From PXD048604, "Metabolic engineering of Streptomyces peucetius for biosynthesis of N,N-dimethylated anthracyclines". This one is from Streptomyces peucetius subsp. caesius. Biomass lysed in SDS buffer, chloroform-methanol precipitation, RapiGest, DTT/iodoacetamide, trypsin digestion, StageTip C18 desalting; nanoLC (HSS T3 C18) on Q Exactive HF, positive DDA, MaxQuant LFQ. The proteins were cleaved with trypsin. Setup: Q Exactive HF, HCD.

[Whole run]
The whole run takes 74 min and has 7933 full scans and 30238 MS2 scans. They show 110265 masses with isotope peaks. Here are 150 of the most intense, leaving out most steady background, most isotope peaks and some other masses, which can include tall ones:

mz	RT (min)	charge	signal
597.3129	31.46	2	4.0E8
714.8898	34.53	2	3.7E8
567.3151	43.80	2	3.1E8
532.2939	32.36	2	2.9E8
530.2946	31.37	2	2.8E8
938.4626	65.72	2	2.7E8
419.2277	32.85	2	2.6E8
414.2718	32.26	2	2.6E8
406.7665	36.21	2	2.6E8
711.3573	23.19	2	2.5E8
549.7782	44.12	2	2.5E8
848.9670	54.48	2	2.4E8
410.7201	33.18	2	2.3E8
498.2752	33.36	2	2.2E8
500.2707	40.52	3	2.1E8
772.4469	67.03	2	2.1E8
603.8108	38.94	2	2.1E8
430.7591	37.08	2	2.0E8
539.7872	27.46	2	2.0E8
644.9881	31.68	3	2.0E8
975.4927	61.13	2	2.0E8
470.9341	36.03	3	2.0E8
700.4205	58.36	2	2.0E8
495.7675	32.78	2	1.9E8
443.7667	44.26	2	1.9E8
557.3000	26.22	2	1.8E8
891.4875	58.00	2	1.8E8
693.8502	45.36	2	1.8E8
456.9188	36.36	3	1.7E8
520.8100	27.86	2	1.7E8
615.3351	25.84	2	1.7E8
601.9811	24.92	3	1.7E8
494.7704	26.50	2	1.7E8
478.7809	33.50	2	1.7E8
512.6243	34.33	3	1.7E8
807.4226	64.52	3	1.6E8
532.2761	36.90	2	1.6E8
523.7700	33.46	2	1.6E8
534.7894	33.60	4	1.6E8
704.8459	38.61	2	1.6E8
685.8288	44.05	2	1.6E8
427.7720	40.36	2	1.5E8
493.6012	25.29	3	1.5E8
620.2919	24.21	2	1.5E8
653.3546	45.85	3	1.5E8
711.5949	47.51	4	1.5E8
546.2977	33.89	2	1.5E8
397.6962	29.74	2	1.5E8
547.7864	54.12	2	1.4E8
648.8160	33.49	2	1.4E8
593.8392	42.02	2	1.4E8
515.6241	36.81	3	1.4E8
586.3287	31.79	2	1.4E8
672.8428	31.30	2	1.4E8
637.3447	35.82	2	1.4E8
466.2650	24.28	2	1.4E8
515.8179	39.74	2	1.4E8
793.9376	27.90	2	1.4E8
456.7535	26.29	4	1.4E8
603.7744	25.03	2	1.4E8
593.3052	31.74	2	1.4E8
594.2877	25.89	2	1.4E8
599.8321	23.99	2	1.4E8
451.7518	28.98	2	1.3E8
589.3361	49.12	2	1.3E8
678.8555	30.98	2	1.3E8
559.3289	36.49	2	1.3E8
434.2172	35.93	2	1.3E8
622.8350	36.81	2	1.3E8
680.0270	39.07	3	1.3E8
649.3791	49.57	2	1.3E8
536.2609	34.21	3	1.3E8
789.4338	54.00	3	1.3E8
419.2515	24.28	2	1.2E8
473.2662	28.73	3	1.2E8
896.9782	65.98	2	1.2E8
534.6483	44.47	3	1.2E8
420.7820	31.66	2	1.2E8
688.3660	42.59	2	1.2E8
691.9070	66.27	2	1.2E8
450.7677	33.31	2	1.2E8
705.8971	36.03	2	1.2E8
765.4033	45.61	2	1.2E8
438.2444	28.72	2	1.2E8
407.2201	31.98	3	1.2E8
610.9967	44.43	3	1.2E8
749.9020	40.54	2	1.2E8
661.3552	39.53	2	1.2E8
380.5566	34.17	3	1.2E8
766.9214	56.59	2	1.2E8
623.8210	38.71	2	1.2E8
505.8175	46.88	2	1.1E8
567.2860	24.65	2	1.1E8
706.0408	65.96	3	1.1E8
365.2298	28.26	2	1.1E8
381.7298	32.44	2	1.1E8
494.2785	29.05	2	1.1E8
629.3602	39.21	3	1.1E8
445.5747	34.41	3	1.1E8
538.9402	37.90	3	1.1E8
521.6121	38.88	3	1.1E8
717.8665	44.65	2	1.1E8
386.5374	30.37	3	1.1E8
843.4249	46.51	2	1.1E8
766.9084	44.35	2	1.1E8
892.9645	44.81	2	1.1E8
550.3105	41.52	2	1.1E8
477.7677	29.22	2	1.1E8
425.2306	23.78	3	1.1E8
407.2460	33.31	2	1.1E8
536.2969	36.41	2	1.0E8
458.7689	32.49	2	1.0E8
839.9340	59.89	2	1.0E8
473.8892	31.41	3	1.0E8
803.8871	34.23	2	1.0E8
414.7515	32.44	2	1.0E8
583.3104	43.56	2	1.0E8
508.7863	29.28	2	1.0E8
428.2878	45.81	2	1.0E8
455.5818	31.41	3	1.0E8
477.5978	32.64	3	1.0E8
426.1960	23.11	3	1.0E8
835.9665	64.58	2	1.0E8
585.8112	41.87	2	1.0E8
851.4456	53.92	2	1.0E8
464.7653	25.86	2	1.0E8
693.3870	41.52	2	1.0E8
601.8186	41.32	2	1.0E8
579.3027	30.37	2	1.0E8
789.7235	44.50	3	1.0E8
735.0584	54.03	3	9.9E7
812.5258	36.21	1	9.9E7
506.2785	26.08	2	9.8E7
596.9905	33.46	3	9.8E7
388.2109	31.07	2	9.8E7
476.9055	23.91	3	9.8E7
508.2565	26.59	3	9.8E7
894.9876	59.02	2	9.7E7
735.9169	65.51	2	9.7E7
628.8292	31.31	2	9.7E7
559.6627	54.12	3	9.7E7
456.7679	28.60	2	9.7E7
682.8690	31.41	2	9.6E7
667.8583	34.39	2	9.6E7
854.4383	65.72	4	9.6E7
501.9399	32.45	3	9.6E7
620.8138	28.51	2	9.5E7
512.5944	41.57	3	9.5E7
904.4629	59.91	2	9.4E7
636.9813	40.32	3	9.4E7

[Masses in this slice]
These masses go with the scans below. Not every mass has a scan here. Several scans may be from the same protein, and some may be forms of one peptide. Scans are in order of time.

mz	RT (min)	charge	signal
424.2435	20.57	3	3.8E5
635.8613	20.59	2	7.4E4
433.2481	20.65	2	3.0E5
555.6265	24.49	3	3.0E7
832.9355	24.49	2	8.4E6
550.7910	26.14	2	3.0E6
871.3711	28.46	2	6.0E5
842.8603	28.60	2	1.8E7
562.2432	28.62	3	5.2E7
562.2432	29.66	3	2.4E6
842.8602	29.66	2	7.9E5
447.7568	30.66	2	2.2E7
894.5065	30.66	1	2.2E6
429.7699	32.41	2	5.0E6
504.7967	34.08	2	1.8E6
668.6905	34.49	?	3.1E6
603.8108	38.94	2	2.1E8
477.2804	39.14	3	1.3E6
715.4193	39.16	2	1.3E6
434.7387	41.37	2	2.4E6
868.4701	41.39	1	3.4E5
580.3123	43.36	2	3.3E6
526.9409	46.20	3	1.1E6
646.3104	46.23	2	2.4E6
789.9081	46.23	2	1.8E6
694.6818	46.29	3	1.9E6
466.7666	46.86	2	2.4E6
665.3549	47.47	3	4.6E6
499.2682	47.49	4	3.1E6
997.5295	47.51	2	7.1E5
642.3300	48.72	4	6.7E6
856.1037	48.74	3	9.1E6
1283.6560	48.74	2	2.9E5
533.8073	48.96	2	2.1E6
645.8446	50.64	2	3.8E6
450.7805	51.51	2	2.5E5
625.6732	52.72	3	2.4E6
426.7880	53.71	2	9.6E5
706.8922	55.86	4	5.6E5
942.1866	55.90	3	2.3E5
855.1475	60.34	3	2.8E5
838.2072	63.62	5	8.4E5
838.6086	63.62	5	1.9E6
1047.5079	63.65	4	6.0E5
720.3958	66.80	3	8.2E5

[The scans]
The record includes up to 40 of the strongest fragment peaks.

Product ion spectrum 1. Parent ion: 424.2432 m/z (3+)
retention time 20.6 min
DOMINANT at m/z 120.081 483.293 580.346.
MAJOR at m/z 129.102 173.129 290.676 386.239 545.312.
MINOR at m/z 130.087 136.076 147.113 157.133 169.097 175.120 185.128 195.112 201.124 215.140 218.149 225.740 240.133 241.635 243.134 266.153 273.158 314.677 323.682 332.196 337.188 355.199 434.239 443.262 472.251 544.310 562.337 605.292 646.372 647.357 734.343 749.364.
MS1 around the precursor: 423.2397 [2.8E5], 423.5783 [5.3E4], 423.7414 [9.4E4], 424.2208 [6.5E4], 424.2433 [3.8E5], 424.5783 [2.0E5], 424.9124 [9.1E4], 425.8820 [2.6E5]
Peak identities: imm(F) 120.081, b2++ 129.102, y1-NH3 130.087, y1 147.113, internal PA 169.097, internal PP 195.112, y2-NH3 201.124, y2 218.149, internal PAA 240.133, internal PPA 266.153, y6++ 290.676, y7-H2O++ 332.196, b6-H2O++ 337.188, y4 386.239, b8-H2O++ 434.239, b4 443.262, y9++ 472.251, y5 483.293, y6 580.346
Sequence: KKADFTPPPAAK
Estimated confidence: very strong

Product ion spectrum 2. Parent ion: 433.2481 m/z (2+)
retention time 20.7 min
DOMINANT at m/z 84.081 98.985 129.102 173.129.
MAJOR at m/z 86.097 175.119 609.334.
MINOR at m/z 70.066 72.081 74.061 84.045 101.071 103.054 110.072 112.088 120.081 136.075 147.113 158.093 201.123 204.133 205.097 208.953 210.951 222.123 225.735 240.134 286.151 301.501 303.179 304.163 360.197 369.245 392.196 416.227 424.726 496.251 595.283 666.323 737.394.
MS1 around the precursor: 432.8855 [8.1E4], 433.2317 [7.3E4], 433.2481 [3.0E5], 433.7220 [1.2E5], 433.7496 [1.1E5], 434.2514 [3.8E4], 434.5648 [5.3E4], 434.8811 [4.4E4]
Peak identities: imm(Q-NH3) 84.045, imm(K-NH3) 84.081, imm(L/I) 86.097, imm(Q) 101.071, imm(R-NH3) 112.088, imm(F) 120.081, y1-NH3 158.093, y1 175.119, b2-NH3 240.134, y6-H2O++ 360.197, y3-NH3 392.196, y4 496.251, y5 609.334, y6 737.394
Sequence: KQLSSFR
Estimated confidence: very strong

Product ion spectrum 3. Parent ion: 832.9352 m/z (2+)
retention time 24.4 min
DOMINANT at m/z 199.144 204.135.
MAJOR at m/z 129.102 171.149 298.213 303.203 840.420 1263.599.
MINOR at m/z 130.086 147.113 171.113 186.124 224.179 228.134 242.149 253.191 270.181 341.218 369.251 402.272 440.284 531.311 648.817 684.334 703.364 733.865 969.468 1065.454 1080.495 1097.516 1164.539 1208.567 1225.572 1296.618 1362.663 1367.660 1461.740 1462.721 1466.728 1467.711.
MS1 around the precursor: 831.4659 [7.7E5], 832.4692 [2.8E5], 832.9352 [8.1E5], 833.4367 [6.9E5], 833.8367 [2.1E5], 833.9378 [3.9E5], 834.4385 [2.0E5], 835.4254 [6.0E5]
Peak identities: y1-H2O 129.102, y1-NH3 130.086, y1 147.113, internal VA 171.113, a2 171.149, y2-H2O 186.124, b2 199.144, y2 204.135, internal VAA 242.149, internal VVA 270.181, b3 298.213, y3 303.203, internal VVAA 341.218, b4 369.251, y4 402.272, b5 440.284, y5 531.311, y12++ 648.817, y13++ 684.334, y7 703.364, y14++ 733.865, y8 840.420, y9 969.468, y10-NH3 1080.495, y10 1097.516, y11-NH3 1208.567, y11 1225.572, b12 1263.599, y12 1296.618, b13 1362.663, y13 1367.660, b14 1461.740, y14 1466.728
Sequence: VVVAAQQEHGDEVVGK
Estimated confidence: very strong

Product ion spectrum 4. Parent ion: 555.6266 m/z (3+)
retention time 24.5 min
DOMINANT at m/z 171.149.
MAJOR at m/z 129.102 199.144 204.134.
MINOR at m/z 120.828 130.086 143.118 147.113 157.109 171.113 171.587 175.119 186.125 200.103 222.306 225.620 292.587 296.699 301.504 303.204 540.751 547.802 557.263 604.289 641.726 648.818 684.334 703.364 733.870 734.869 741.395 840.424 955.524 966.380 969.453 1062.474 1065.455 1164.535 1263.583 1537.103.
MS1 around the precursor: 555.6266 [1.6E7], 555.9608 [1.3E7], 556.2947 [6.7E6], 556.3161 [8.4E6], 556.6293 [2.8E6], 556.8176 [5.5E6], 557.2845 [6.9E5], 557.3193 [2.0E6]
The same neutral mass as scan 3, at another charge and at about the same time. Recurring here: scan 3's y2, y3, y7, y8, y9, y12++, y13++ and y14++.
Peak identities: y1-H2O 129.102, y1-NH3 130.086, internal VA-CO 143.118, y1 147.113, internal VA 171.113, a2 171.149, y2-H2O 186.125, b2 199.144, internal AQ 200.103, y2 204.134, y3 303.204, y10-NH3++ 540.751, y11-H2O++ 604.289, y12++ 648.818, y13++ 684.334, y7 703.364, y14++ 733.870, y8 840.424, y9 969.453, b12 1263.583
Sequence: VVVAAQQEHGDEVVGK
Estimated confidence: very strong

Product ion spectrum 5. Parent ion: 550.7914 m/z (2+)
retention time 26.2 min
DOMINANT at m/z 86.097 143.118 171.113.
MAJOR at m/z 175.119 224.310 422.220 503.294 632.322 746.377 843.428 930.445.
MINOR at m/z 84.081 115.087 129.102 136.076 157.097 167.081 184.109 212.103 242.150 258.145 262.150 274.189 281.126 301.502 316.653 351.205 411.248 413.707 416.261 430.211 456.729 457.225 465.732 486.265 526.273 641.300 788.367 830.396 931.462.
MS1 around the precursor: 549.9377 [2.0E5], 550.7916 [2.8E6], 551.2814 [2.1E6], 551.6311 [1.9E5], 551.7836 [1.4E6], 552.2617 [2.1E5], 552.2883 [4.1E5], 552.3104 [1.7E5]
Peak identities: imm(L/I) 86.097, a2 143.118, b2 171.113, y1 175.119, internal PN-CO 184.109, internal PN 212.103, internal LQ 242.150, b3 258.145, y7-NH3++ 413.707, y3 416.261, y7++ 422.220, y8-H2O++ 456.729, y8-NH3++ 457.225, y8++ 465.732, y4-NH3 486.265, y4 503.294, y6 746.377, y7 843.428
Sequence: GLSPNESLQR
Estimated confidence: very strong

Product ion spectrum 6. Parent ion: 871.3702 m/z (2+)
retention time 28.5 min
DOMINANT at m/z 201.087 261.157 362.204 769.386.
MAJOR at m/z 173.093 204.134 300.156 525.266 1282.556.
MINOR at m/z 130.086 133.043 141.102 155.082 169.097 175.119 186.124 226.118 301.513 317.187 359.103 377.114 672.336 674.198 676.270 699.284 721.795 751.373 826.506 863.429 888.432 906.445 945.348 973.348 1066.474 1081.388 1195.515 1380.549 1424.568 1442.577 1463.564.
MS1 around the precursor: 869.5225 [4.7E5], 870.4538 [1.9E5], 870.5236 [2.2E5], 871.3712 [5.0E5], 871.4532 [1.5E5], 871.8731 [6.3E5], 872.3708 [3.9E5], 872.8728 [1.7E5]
Peak identities: no assignments
Sequence: not identified

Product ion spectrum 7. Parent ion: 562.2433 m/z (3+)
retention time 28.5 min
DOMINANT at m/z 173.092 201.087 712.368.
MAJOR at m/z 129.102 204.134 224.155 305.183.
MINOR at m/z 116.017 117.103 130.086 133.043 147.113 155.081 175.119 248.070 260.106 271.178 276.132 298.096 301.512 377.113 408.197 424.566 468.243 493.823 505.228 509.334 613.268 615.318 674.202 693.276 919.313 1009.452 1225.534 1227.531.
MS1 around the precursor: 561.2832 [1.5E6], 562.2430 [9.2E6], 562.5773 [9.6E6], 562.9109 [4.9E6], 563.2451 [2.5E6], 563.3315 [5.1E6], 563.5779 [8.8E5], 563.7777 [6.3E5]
Peak identities: y1-H2O 129.102, y1-NH3 130.086, imm(C(cam)) 133.043, y1 147.113, a2 173.092, b2 201.087, y2 204.134, internal C[+57.0215]S 248.070, internal VC[+57.0215] 260.106, internal C[+57.0215]H 298.096, y3 305.183, internal C[+57.0215]SE 377.113, y4 468.243, y8++ 505.228, y10++ 613.268, y5 615.318, y11++ 693.276, y6 712.368, y8 1009.452, y10 1225.534
Sequence: AEVC[+57.0215]SEC[+57.0215]HPFYTGK
Estimated confidence: very strong

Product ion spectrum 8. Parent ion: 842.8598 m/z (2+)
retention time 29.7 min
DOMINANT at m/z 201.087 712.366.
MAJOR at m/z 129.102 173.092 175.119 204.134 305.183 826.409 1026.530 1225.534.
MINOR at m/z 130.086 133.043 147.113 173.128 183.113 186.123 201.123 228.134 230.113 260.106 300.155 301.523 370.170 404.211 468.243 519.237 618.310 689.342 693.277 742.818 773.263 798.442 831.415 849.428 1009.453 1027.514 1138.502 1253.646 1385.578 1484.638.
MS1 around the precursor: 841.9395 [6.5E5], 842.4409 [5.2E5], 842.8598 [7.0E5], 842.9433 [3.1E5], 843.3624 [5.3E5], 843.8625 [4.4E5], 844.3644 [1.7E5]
Same neutral mass as scan 7, in a different charge state. Shared peaks include scan 7's y1, y2, y3, y4, y6, y8, y10 and y11++.
Peak identities: y1-H2O 129.102, y1-NH3 130.086, imm(C(cam)) 133.043, y1 147.113, a2 173.092, y2-H2O 186.123, b2 201.087, y2 204.134, internal VC[+57.0215] 260.106, b3 300.155, y3 305.183, y4 468.243, y11++ 693.277, y6 712.366, y12++ 742.818, y7-H2O 831.415, y7 849.428, y8 1009.453, y9 1138.502, y10 1225.534, y11 1385.578, y12 1484.638
Sequence: AEVC[+57.0215]SEC[+57.0215]HPFYTGK
Estimated confidence: very strong

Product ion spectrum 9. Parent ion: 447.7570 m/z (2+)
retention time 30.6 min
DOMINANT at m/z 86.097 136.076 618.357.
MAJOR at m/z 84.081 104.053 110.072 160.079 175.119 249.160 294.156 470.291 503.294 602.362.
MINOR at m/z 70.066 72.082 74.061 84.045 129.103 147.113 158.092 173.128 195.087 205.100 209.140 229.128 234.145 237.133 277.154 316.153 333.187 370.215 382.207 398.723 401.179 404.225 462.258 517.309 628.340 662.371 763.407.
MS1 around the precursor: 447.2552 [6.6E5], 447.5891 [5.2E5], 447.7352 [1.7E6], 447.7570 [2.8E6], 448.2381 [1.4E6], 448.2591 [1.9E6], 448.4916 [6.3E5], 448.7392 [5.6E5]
Peak identities: imm(T) 74.061, imm(L/I) 86.097, imm(Y) 136.076, y1-NH3 158.092, y1 175.119, a2 249.160, b2 277.154, y3 333.187, y7-H2O++ 382.207, y5 517.309, y6 618.357, y7-H2O 763.407
Sequence: LYTALGTR
Estimated confidence: strong

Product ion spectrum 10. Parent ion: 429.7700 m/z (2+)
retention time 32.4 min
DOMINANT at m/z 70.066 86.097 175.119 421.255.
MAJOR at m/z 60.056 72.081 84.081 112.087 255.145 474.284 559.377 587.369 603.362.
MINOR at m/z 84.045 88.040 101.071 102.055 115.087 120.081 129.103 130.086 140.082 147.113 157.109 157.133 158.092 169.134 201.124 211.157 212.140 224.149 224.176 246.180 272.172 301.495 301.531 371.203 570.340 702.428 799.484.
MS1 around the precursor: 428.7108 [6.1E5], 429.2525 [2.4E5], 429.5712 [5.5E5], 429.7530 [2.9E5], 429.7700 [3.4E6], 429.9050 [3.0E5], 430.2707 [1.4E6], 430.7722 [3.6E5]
Peak identities: imm(P) 70.066, imm(V) 72.081, imm(L/I) 86.097, imm(R-NH3) 112.087, imm(F) 120.081, y1-H2O 157.109, y1-NH3 158.092, y1 175.119, y2-NH3 255.145, y2 272.172, precursor-NH3++ 421.255, b4 474.284, b5-NH3 570.340, b5 587.369, y5 603.362, y6 702.428
Sequence: RVAFLPR
Estimated confidence: very strong

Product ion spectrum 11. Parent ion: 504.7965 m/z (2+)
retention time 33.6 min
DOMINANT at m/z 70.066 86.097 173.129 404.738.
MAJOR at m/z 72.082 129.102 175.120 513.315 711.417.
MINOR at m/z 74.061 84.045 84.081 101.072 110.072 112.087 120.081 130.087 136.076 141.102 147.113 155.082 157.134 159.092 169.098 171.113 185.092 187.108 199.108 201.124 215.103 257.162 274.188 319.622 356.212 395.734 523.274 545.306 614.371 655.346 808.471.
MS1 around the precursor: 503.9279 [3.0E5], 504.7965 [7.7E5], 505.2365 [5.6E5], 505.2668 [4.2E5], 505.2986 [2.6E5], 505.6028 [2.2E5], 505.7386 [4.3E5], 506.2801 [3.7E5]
Peak identities: imm(P) 70.066, imm(T) 74.061, imm(Q-NH3) 84.045, imm(L/I) 86.097, imm(Q) 101.072, imm(R-NH3) 112.087, internal PT-CO 171.113, a2 173.129, y1 175.120, internal PT 199.108, b2 201.124, y4++ 257.162, y6++ 356.212, y7-H2O++ 395.734, y7++ 404.738, y4 513.315, y5 614.371, y6 711.417, y7 808.471
Sequence: SLPPTPLQR
Estimated confidence: very strong

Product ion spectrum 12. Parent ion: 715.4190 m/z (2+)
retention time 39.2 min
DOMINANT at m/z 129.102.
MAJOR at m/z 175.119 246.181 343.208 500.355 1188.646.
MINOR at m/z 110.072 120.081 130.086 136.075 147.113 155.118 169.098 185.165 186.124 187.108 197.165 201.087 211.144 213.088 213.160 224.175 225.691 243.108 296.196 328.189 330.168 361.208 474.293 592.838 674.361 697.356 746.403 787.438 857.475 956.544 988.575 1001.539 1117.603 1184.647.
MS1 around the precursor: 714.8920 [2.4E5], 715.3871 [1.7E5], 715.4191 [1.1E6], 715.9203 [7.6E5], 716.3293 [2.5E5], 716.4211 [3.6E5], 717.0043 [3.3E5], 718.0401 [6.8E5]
Peak identities: y1-H2O 129.102, y1-NH3 130.086, y1 147.113, b2-H2O 224.175, y2 246.181, b3-NH3 296.196, internal VLD 328.189, y3 361.208, y4 474.293, b12++ 592.838, b9 857.475, b10 956.544, y10 988.575, y11 1117.603, b12 1184.647, y12 1188.646
Sequence: KIAEGTGSLVLDVK
Estimated confidence: very strong

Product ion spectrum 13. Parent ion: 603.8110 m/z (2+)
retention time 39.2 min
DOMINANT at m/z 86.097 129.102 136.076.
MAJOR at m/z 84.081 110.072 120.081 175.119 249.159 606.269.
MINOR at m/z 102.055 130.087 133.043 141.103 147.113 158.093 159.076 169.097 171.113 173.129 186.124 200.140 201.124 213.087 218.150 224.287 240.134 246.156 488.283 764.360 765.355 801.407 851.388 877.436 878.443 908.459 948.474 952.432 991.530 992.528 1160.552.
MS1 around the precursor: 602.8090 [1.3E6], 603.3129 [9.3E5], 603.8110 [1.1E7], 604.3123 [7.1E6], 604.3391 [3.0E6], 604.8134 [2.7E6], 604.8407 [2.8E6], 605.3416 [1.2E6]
Peak identities: no assignments
Sequence: unassigned

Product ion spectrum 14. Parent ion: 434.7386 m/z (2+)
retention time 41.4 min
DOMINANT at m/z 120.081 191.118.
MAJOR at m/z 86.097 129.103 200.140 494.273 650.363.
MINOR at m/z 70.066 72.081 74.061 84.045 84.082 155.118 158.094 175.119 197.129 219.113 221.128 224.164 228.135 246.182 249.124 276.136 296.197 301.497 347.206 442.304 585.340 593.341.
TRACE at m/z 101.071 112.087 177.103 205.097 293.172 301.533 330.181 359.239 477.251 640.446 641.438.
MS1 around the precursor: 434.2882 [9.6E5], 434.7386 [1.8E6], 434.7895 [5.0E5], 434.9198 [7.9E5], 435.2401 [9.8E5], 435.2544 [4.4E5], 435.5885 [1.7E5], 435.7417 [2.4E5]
Peak identities: imm(V) 72.081, imm(T) 74.061, imm(R-NH3) 112.087, imm(F) 120.081, y1-NH3 158.094, y1 175.119, internal FG-CO 177.103, a2 191.118, internal FG 205.097, b2 219.113, internal FT-CO 221.128, internal FT 249.124, b3 276.136, y3-NH3 330.181, y3 347.206, y4-NH3 477.251, y4 494.273, y5 593.341, y6 650.363
Sequence: AFGVFTAR
Estimated confidence: very strong

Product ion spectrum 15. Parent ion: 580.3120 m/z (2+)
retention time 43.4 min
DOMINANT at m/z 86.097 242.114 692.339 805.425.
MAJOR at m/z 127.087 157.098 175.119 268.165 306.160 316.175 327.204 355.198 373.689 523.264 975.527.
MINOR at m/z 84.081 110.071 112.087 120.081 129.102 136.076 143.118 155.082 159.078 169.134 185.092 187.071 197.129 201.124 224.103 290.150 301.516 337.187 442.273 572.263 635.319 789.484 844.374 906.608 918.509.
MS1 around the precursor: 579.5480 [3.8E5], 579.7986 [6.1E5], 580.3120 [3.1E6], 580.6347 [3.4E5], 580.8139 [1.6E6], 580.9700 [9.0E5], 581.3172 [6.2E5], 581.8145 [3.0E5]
Peak identities: imm(L/I) 86.097, imm(R-NH3) 112.087, internal PG-CO 127.087, internal PG 155.082, a2 157.098, internal GT 159.078, y1 175.119, b2 185.092, internal TV 201.124, b3-H2O 224.103, b3 242.114, internal PGL 268.165, y2 306.160, a4 327.204, b4-H2O 337.187, b4 355.198, y5 635.319, y6 692.339, y7 805.425, y8 918.509, y9 975.527
Sequence: SPGLIGTVEMR
Estimated confidence: very strong

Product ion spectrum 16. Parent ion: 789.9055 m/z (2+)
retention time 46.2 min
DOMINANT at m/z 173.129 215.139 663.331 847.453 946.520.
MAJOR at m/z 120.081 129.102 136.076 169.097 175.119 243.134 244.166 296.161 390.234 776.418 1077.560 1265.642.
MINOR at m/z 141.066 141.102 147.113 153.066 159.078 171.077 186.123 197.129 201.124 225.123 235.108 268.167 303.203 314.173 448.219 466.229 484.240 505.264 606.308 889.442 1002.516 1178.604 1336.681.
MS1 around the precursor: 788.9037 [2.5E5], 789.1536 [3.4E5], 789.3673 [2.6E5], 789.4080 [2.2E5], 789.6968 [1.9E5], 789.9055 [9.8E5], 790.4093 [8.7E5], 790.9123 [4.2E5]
Peak identities: y1-H2O 129.102, internal AS-H2O 141.066, y1 147.113, internal AS 159.078, a2 215.139, b2-H2O 225.123, b2 243.134, b3-H2O 296.161, y3 303.203, b3 314.173, y4 390.234, b5-H2O 484.240, y5 505.264, y6 606.308, y7 663.331, y8 776.418, y9 847.453, y10 946.520, y11 1077.560, y12 1178.604, y13 1265.642, y14 1336.681
Sequence: ELASTMVALGTDSGVK
Estimated confidence: very strong

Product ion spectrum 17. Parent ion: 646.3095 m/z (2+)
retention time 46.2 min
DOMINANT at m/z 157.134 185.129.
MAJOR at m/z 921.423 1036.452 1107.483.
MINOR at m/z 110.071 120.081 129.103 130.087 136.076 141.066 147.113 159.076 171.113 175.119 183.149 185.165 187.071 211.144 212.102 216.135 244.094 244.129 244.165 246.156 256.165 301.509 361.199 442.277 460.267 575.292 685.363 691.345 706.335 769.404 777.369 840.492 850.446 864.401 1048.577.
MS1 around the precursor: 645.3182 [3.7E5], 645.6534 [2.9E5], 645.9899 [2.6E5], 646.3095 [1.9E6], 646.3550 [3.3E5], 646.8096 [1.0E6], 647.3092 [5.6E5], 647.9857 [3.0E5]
Peak identities: internal SA-H2O 141.066, a2 157.134, internal SA 159.076, y1 175.119, b2 185.129, internal AD 187.071, internal ADG 244.094, b3 256.165, y2 361.199, y3 460.267, y4 575.292, y5 706.335, y6 777.369, y7 864.401, y8 921.423, y9 1036.452, y10 1107.483
Sequence: ALADGSAMDVWR
Estimated confidence: very strong

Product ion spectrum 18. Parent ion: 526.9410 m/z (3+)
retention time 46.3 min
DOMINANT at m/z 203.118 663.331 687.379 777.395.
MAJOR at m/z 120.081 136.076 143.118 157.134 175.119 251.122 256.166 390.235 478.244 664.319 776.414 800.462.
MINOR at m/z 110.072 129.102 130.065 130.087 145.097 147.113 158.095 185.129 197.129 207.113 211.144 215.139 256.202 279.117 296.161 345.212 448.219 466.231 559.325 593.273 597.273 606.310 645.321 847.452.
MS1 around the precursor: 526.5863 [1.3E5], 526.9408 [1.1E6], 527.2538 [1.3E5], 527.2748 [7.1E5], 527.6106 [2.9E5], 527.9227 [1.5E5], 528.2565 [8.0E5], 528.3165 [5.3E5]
Same neutral mass as scan 16, at another charge and at about the same time. Shared peaks include scan 16's y1, y4, y6, y7, y8 and y9.
Peak identities: y1-H2O 129.102, y1-NH3 130.087, y1 147.113, a2 215.139, b3-H2O 296.161, y4 390.235, y6 606.310, y7-H2O 645.321, y7 663.331, y8 776.414, y9 847.452
Sequence: ELASTMVALGTDSGVK
Estimated confidence: strong

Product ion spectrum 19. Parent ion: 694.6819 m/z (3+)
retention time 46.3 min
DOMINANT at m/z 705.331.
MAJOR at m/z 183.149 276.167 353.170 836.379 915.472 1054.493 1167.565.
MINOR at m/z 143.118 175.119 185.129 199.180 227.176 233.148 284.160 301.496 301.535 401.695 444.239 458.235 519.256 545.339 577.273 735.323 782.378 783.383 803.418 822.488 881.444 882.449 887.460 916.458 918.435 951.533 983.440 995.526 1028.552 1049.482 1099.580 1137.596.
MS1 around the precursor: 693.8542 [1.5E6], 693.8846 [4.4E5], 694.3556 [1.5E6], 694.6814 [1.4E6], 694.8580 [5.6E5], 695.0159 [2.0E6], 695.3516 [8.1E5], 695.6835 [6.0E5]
Peak identities: y1 175.119, internal LA 185.129, internal IL-CO 199.180, internal IL 227.176, y2 276.167, b5++ 353.170, b6++ 401.695, b7++ 458.235, y4 519.256, b4 577.273, b5 705.331, y6 735.323, y7 836.379, b7 915.472, y8 983.440, b8 1028.552, y9 1054.493, b9 1099.580, y10 1167.565
Sequence: [+57.0215]-YRAEQPILAFTTDQDTR
Estimated confidence: moderate
Alternative assignments: YRAE[+57.0215]QPILAFTTDQDTR [very weak]

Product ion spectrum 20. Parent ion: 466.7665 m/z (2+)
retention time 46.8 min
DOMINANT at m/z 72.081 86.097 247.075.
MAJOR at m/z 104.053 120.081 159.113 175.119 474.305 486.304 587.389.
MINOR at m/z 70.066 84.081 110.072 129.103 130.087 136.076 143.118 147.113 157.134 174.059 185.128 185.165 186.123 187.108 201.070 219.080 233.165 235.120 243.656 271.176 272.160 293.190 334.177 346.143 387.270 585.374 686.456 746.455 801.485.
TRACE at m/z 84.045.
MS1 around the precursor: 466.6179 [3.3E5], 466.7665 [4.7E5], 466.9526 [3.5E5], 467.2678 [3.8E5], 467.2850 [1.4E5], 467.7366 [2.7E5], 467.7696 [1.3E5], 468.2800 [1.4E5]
Peak identities: imm(V) 72.081, imm(L/I) 86.097, imm(M) 104.053, internal SV-CO 159.113, y1 175.119, internal SV 187.108, a2 219.080, b2 247.075, y2-NH3 271.176, b3 346.143, y3 387.270, y4 474.305, y5 587.389, y6 686.456, y7 801.485
Sequence: MDVISVIR
Estimated confidence: very strong

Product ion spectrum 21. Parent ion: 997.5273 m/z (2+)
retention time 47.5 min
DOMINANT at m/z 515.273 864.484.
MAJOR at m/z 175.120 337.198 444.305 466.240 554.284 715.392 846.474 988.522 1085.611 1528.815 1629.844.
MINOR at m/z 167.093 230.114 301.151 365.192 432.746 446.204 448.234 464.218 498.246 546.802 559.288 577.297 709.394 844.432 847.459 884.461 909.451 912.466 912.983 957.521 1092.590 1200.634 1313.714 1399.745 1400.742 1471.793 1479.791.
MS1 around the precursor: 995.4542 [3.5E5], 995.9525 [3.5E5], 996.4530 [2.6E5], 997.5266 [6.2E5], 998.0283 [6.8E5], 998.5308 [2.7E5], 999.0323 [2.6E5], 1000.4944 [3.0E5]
Peak identities: y1 175.120, a4 337.198, b4 365.192, b5-H2O 448.234, b5 466.240, y4-NH3 498.246, y4 515.273, y6 715.392, y7 844.432, b10 909.451, y17++ 912.466, y8 957.521, precursor-H2O++ 988.522, y9 1085.611, y10 1200.634, y11 1313.714, y13 1471.793, b15 1479.791, y14 1528.815, y15 1629.844
Sequence: GLGHTGGTLDKLESIPGWR
Estimated confidence: very strong

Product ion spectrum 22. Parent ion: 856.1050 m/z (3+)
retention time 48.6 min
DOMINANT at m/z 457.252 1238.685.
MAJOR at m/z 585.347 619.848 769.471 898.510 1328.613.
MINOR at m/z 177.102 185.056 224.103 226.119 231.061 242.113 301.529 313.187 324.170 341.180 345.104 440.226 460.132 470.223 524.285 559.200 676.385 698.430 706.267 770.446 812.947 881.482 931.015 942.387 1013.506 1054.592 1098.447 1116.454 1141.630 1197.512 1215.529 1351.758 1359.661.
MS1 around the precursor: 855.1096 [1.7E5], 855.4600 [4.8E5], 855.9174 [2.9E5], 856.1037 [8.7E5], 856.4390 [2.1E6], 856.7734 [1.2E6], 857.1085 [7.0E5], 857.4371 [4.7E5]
Peak identities: internal PSG-H2O 224.103, b2 231.061, internal PSG 242.113, internal PSGV 341.180, b4 345.104, y4-NH3 440.226, y4 457.252, b5 460.132, internal PSGVE 470.223, b6 559.200, y5 585.347, y12++ 619.848, y13++ 676.385, y6 698.430, b7 706.267, y7 769.471, y16++ 812.947, y17++ 881.482, y8 898.510, y18++ 931.015, b9 942.387, y10 1054.592, b11-H2O 1098.447, b11 1116.454, y11 1141.630, b12-H2O 1197.512, b12 1215.529, y12 1238.685, b13 1328.613, y13 1351.758
Sequence: DDGGDVFVHSSVLPSGVEALKPGQR
Estimated confidence: very strong

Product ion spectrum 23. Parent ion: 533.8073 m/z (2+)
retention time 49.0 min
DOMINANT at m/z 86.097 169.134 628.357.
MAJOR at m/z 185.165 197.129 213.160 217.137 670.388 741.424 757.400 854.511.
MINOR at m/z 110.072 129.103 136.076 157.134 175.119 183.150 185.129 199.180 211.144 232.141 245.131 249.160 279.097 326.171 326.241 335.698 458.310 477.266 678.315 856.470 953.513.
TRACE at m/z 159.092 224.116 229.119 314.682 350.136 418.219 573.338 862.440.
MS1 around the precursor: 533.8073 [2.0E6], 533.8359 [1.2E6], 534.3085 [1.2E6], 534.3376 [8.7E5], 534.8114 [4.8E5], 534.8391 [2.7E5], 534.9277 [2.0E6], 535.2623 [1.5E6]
Peak identities: imm(L/I) 86.097, imm(W) 159.092, y1 175.119, a2 183.150, b2 211.144, y2 232.141, y5++ 314.682, internal PVE 326.171, y3 418.219, y8++ 477.266, y5 628.357, y6 757.400, y7 856.470, y8 953.513
Sequence: IPVEPLWGR
Estimated confidence: very strong
Another precursor seems to contribute: VLIAPDAVLR (2+), giving b2 213.160, y4 458.310, y5 573.338, y6 670.388, y7 741.424, y8 854.511

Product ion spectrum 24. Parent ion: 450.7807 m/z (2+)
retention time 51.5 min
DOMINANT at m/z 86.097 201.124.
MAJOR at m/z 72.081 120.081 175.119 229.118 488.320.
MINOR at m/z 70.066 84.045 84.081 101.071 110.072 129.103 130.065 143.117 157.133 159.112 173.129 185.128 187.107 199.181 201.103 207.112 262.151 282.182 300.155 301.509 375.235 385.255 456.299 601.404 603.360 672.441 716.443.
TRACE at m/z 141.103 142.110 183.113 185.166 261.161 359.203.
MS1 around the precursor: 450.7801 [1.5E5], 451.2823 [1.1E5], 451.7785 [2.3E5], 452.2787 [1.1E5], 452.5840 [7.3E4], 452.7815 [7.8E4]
Peak identities: imm(L/I) 86.097, internal LA-CO 157.133, y1 175.119, internal LA 185.128, a2 201.124, b2 229.118, y2 262.151, b3 300.155, y3 375.235, y4 488.320, y5 601.404, y6 672.441
Sequence: DLALLISR
Estimated confidence: very strong

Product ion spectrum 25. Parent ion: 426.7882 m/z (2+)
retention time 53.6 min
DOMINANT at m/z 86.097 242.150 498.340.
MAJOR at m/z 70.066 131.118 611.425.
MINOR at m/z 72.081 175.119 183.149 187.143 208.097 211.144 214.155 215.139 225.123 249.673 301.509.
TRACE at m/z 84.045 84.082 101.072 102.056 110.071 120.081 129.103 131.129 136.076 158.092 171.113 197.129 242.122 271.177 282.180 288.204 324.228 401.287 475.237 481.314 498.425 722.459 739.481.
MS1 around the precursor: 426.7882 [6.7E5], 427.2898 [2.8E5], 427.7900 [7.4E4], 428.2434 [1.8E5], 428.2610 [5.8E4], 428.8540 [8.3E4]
Peak identities: imm(P) 70.066, imm(Q-NH3) 84.045, imm(L/I) 86.097, imm(Q) 101.072, y1-NH3 158.092, y1 175.119, internal IP-CO 183.149, internal IP 211.144, a2 214.155, b2-NH3 225.123, b2 242.150, y4++ 249.673, y2-NH3 271.177, y2 288.204, internal IPL 324.228, y3 401.287, y4-NH3 481.314, y4 498.340, y5 611.425, y6-NH3 722.459, y6 739.481
Sequence: LQIPLLR
Estimated confidence: very strong

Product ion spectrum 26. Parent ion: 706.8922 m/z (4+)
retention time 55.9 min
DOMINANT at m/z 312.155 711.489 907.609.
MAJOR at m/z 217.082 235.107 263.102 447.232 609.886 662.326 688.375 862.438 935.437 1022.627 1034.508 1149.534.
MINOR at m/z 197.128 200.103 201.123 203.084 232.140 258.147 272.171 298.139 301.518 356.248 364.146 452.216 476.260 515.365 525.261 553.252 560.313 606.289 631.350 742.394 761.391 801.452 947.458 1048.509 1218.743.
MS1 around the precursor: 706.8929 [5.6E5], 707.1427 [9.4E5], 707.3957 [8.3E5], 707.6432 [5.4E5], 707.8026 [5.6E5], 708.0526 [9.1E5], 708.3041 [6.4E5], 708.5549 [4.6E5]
Peak identities: b2 203.084, internal VGT 258.147, internal PVD 312.155, y6++ 356.248, y4 515.365, a6 525.261, b6 553.252, y11++ 609.886, y6 711.489, y8 907.609, b10 935.437, y9 1022.627, b11 1034.508, b22-H2O++ 1048.509, b12 1149.534, y11 1218.743
Sequence: AMAAAHPDGIVDLSVGTPVDPVPVVIRK
Estimated confidence: strong

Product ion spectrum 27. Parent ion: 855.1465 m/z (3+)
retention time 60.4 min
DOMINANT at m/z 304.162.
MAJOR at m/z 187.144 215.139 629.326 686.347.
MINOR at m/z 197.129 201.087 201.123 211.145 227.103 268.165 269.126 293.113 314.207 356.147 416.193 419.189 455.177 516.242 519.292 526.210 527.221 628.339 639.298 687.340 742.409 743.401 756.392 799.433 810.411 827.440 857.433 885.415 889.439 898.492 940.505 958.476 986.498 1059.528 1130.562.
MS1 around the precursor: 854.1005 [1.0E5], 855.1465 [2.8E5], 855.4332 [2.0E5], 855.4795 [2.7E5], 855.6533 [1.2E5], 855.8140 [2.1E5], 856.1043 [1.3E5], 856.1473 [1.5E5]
Peak identities: a2 187.144, b2-H2O 197.129, internal LP 211.145, b2 215.139, internal APV 268.165, y2 304.162, b3 314.207, internal WTAG 416.193, y3 419.189, y5 629.326, y6 742.409, y7 857.433, y8 958.476, y9 1059.528, y10 1130.562
Sequence: TLVWTAGVKPAPVLATTDLPLN[+0.9840]ER
Estimated confidence: strong

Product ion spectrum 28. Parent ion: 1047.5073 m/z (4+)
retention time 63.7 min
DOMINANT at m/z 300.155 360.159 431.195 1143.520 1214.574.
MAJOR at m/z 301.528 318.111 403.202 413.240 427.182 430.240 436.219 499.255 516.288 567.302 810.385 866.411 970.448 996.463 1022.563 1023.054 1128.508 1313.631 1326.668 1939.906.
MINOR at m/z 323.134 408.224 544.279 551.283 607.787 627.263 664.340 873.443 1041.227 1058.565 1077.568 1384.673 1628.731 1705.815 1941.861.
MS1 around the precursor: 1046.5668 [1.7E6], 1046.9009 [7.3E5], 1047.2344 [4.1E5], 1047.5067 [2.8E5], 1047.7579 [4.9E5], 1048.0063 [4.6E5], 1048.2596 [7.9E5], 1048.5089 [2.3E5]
Peak identities: internal DAL 300.155, internal MDA 318.111, b3 360.159, a4 403.202, internal PDVD 427.182, y4 430.240, b4 431.195, a5 516.288, b5 544.279, y5 567.302, y10++ 607.787, internal PDVDEA 627.263, y7 810.385, y17++ 970.448, y8 996.463, y10 1214.574, y11 1313.631, y12 1384.673, y14 1628.731, y17 1939.906
Sequence: LMDALPSGSHLALSHTITSPSMPDVDEAVAFWNEHGTPR
Estimated confidence: strong

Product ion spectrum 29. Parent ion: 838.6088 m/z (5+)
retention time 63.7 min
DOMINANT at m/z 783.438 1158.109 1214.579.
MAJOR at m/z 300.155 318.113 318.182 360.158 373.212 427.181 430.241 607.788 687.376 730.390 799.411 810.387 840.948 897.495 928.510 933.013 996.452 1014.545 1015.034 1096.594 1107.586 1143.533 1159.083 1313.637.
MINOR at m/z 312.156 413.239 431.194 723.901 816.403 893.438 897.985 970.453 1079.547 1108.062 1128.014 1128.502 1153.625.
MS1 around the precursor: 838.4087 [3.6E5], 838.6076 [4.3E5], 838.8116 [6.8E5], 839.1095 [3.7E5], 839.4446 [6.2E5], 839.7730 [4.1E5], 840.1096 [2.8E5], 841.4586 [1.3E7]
Peak identities: internal DAL 300.155, internal PDV 312.156, internal MDA 318.113, internal VAF 318.182, b3 360.158, y3 373.212, internal PDVD 427.181, y4 430.241, b4 431.194, y10++ 607.788, y7 810.387, b16++ 816.403, y17++ 970.453, y8 996.452, y20++ 1128.014, y9 1143.533, y10 1214.579, y11 1313.637
Sequence: LMDALPSGSHLALSHTITSPSMPDVDEAVAFWNEHGTPR isolated at M+2
Estimated confidence: strong

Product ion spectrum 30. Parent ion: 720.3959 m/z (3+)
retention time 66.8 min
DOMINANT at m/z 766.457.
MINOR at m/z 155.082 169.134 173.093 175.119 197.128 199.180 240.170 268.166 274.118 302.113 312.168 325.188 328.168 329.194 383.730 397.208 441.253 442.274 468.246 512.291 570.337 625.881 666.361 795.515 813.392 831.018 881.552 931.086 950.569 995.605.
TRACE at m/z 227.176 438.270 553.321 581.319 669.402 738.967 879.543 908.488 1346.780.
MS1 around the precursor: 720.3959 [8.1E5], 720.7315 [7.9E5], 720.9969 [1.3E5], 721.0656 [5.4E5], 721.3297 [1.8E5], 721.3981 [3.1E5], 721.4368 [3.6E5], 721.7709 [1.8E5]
Peak identities: internal PG 155.082, internal PV-CO 169.134, y1 175.119, internal PV 197.128, internal PGI 268.166, a2 274.118, b2 302.113, y3-NH3 312.168, internal PVQ 325.188, internal PVM 328.168, y3 329.194, y7++ 383.730, internal PGIE 397.208, internal IPVQ 438.270, internal PVML 441.253, y4 442.274, internal PGIEA 468.246, internal PVMLA 512.291, y5 570.337, y6 669.402, y7 766.457, b7 813.392, y8 879.543, y9 950.569, y13 1346.780
Sequence: DWPVMLAPGIEAIPVQLPGR
Estimated confidence: very strong

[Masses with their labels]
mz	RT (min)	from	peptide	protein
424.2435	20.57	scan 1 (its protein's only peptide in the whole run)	KKADFTPPPAAK	crgA (rests on one peptide)
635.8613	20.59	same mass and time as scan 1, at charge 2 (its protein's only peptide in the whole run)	KKADFTPPPAAK	crgA (rests on one peptide)
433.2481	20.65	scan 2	KQLSSFR	Amino acid ABC transporter permease (A0ABY6IBF1)
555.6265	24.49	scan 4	VVVAAQQEHGDEVVGK	DsbA family protein (A0ABY6I830)
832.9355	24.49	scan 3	VVVAAQQEHGDEVVGK	DsbA family protein (A0ABY6I830)
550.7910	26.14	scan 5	GLSPNESLQR	Acyl-CoA thioesterase II (A0ABY6I4K4)
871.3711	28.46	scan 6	no label	-
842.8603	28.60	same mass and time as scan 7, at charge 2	AEVC[+57.0215]SEC[+57.0215]HPFYTGK	rpmE
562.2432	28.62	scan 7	AEVC[+57.0215]SEC[+57.0215]HPFYTGK	rpmE
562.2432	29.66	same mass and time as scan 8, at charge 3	AEVC[+57.0215]SEC[+57.0215]HPFYTGK	rpmE
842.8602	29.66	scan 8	AEVC[+57.0215]SEC[+57.0215]HPFYTGK	rpmE
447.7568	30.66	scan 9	LYTALGTR	DsbA family protein (A0ABY6I830)
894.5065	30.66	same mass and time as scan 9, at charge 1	LYTALGTR	DsbA family protein (A0ABY6I830)
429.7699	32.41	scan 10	RVAFLPR	Purine nucleoside phosphorylase (A0ABY6IA96)
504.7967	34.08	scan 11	SLPPTPLQR	Amino acid ABC transporter permease (A0ABY6IBF1)
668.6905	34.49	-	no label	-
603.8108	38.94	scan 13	no label	-
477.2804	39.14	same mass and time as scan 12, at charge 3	KIAEGTGSLVLDVK	Thymidine phosphorylase (A0ABY6IDU4)
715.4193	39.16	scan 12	KIAEGTGSLVLDVK	Thymidine phosphorylase (A0ABY6IDU4)
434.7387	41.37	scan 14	AFGVFTAR	-
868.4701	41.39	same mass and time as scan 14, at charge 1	AFGVFTAR	-
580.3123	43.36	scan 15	SPGLIGTVEMR	-
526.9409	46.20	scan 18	ELASTMVALGTDSGVK	Thymidine phosphorylase (A0ABY6IDU4)
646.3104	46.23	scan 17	ALADGSAMDVWR	Thymidine phosphorylase (A0ABY6IDU4)
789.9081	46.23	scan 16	ELASTMVALGTDSGVK	Thymidine phosphorylase (A0ABY6IDU4)
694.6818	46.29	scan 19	[+57.0215]-YRAEQPILAFTTDQDTR (uncertain)	-
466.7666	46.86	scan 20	MDVISVIR	Thymidine phosphorylase (A0ABY6IDU4)
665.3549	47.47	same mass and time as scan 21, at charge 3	GLGHTGGTLDKLESIPGWR	Thymidine phosphorylase (A0ABY6IDU4)
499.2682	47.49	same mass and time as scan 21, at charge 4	GLGHTGGTLDKLESIPGWR	Thymidine phosphorylase (A0ABY6IDU4)
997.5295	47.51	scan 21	GLGHTGGTLDKLESIPGWR	Thymidine phosphorylase (A0ABY6IDU4)
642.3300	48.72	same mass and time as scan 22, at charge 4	DDGGDVFVHSSVLPSGVEALKPGQR	-
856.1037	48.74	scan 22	DDGGDVFVHSSVLPSGVEALKPGQR	-
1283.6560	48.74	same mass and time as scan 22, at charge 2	DDGGDVFVHSSVLPSGVEALKPGQR	-
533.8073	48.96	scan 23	IPVEPLWGR	Acyl-CoA thioesterase II (A0ABY6I4K4)
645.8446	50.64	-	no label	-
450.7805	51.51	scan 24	DLALLISR	-
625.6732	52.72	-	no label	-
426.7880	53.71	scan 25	LQIPLLR	-
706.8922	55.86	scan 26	AMAAAHPDGIVDLSVGTPVDPVPVVIRK	-
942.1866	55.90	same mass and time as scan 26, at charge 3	AMAAAHPDGIVDLSVGTPVDPVPVVIRK	-
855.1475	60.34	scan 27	TLVWTAGVKPAPVLATTDLPLN[+0.9840]ER	-
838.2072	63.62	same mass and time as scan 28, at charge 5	LMDALPSGSHLALSHTITSPSMPDVDEAVAFWNEHGTPR	-
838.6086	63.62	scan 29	LMDALPSGSHLALSHTITSPSMPDVDEAVAFWNEHGTPR isolated at M+2	-
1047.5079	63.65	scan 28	LMDALPSGSHLALSHTITSPSMPDVDEAVAFWNEHGTPR	-
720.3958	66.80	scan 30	DWPVMLAPGIEAIPVQLPGR	-

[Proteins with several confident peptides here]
- Scans 2 and 11: 2 peptides of Amino acid ABC transporter permease (OGH68_24615, A0ABY6IBF1). These scans cover residues 299-307 and 310-316 of its 326 residues.
- Scans 3, 4 and 9: 2 peptides of DsbA family protein (OGH68_11995, A0ABY6I830). These scans cover residues 74-97 of its 212 residues.
- Scans 5 and 23: 2 peptides of Acyl-CoA thioesterase II (OGH68_04575, A0ABY6I4K4). These scans cover residues 24-33 and 216-224 of its 288 residues.
- Scans 12, 16, 17, 18, 20 and 21: 5 peptides of Thymidine phosphorylase (OGH68_22840, A0ABY6IDU4). These scans cover residues 1-8, 113-131, 188-201, 216-231 and 293-304 of its 425 residues.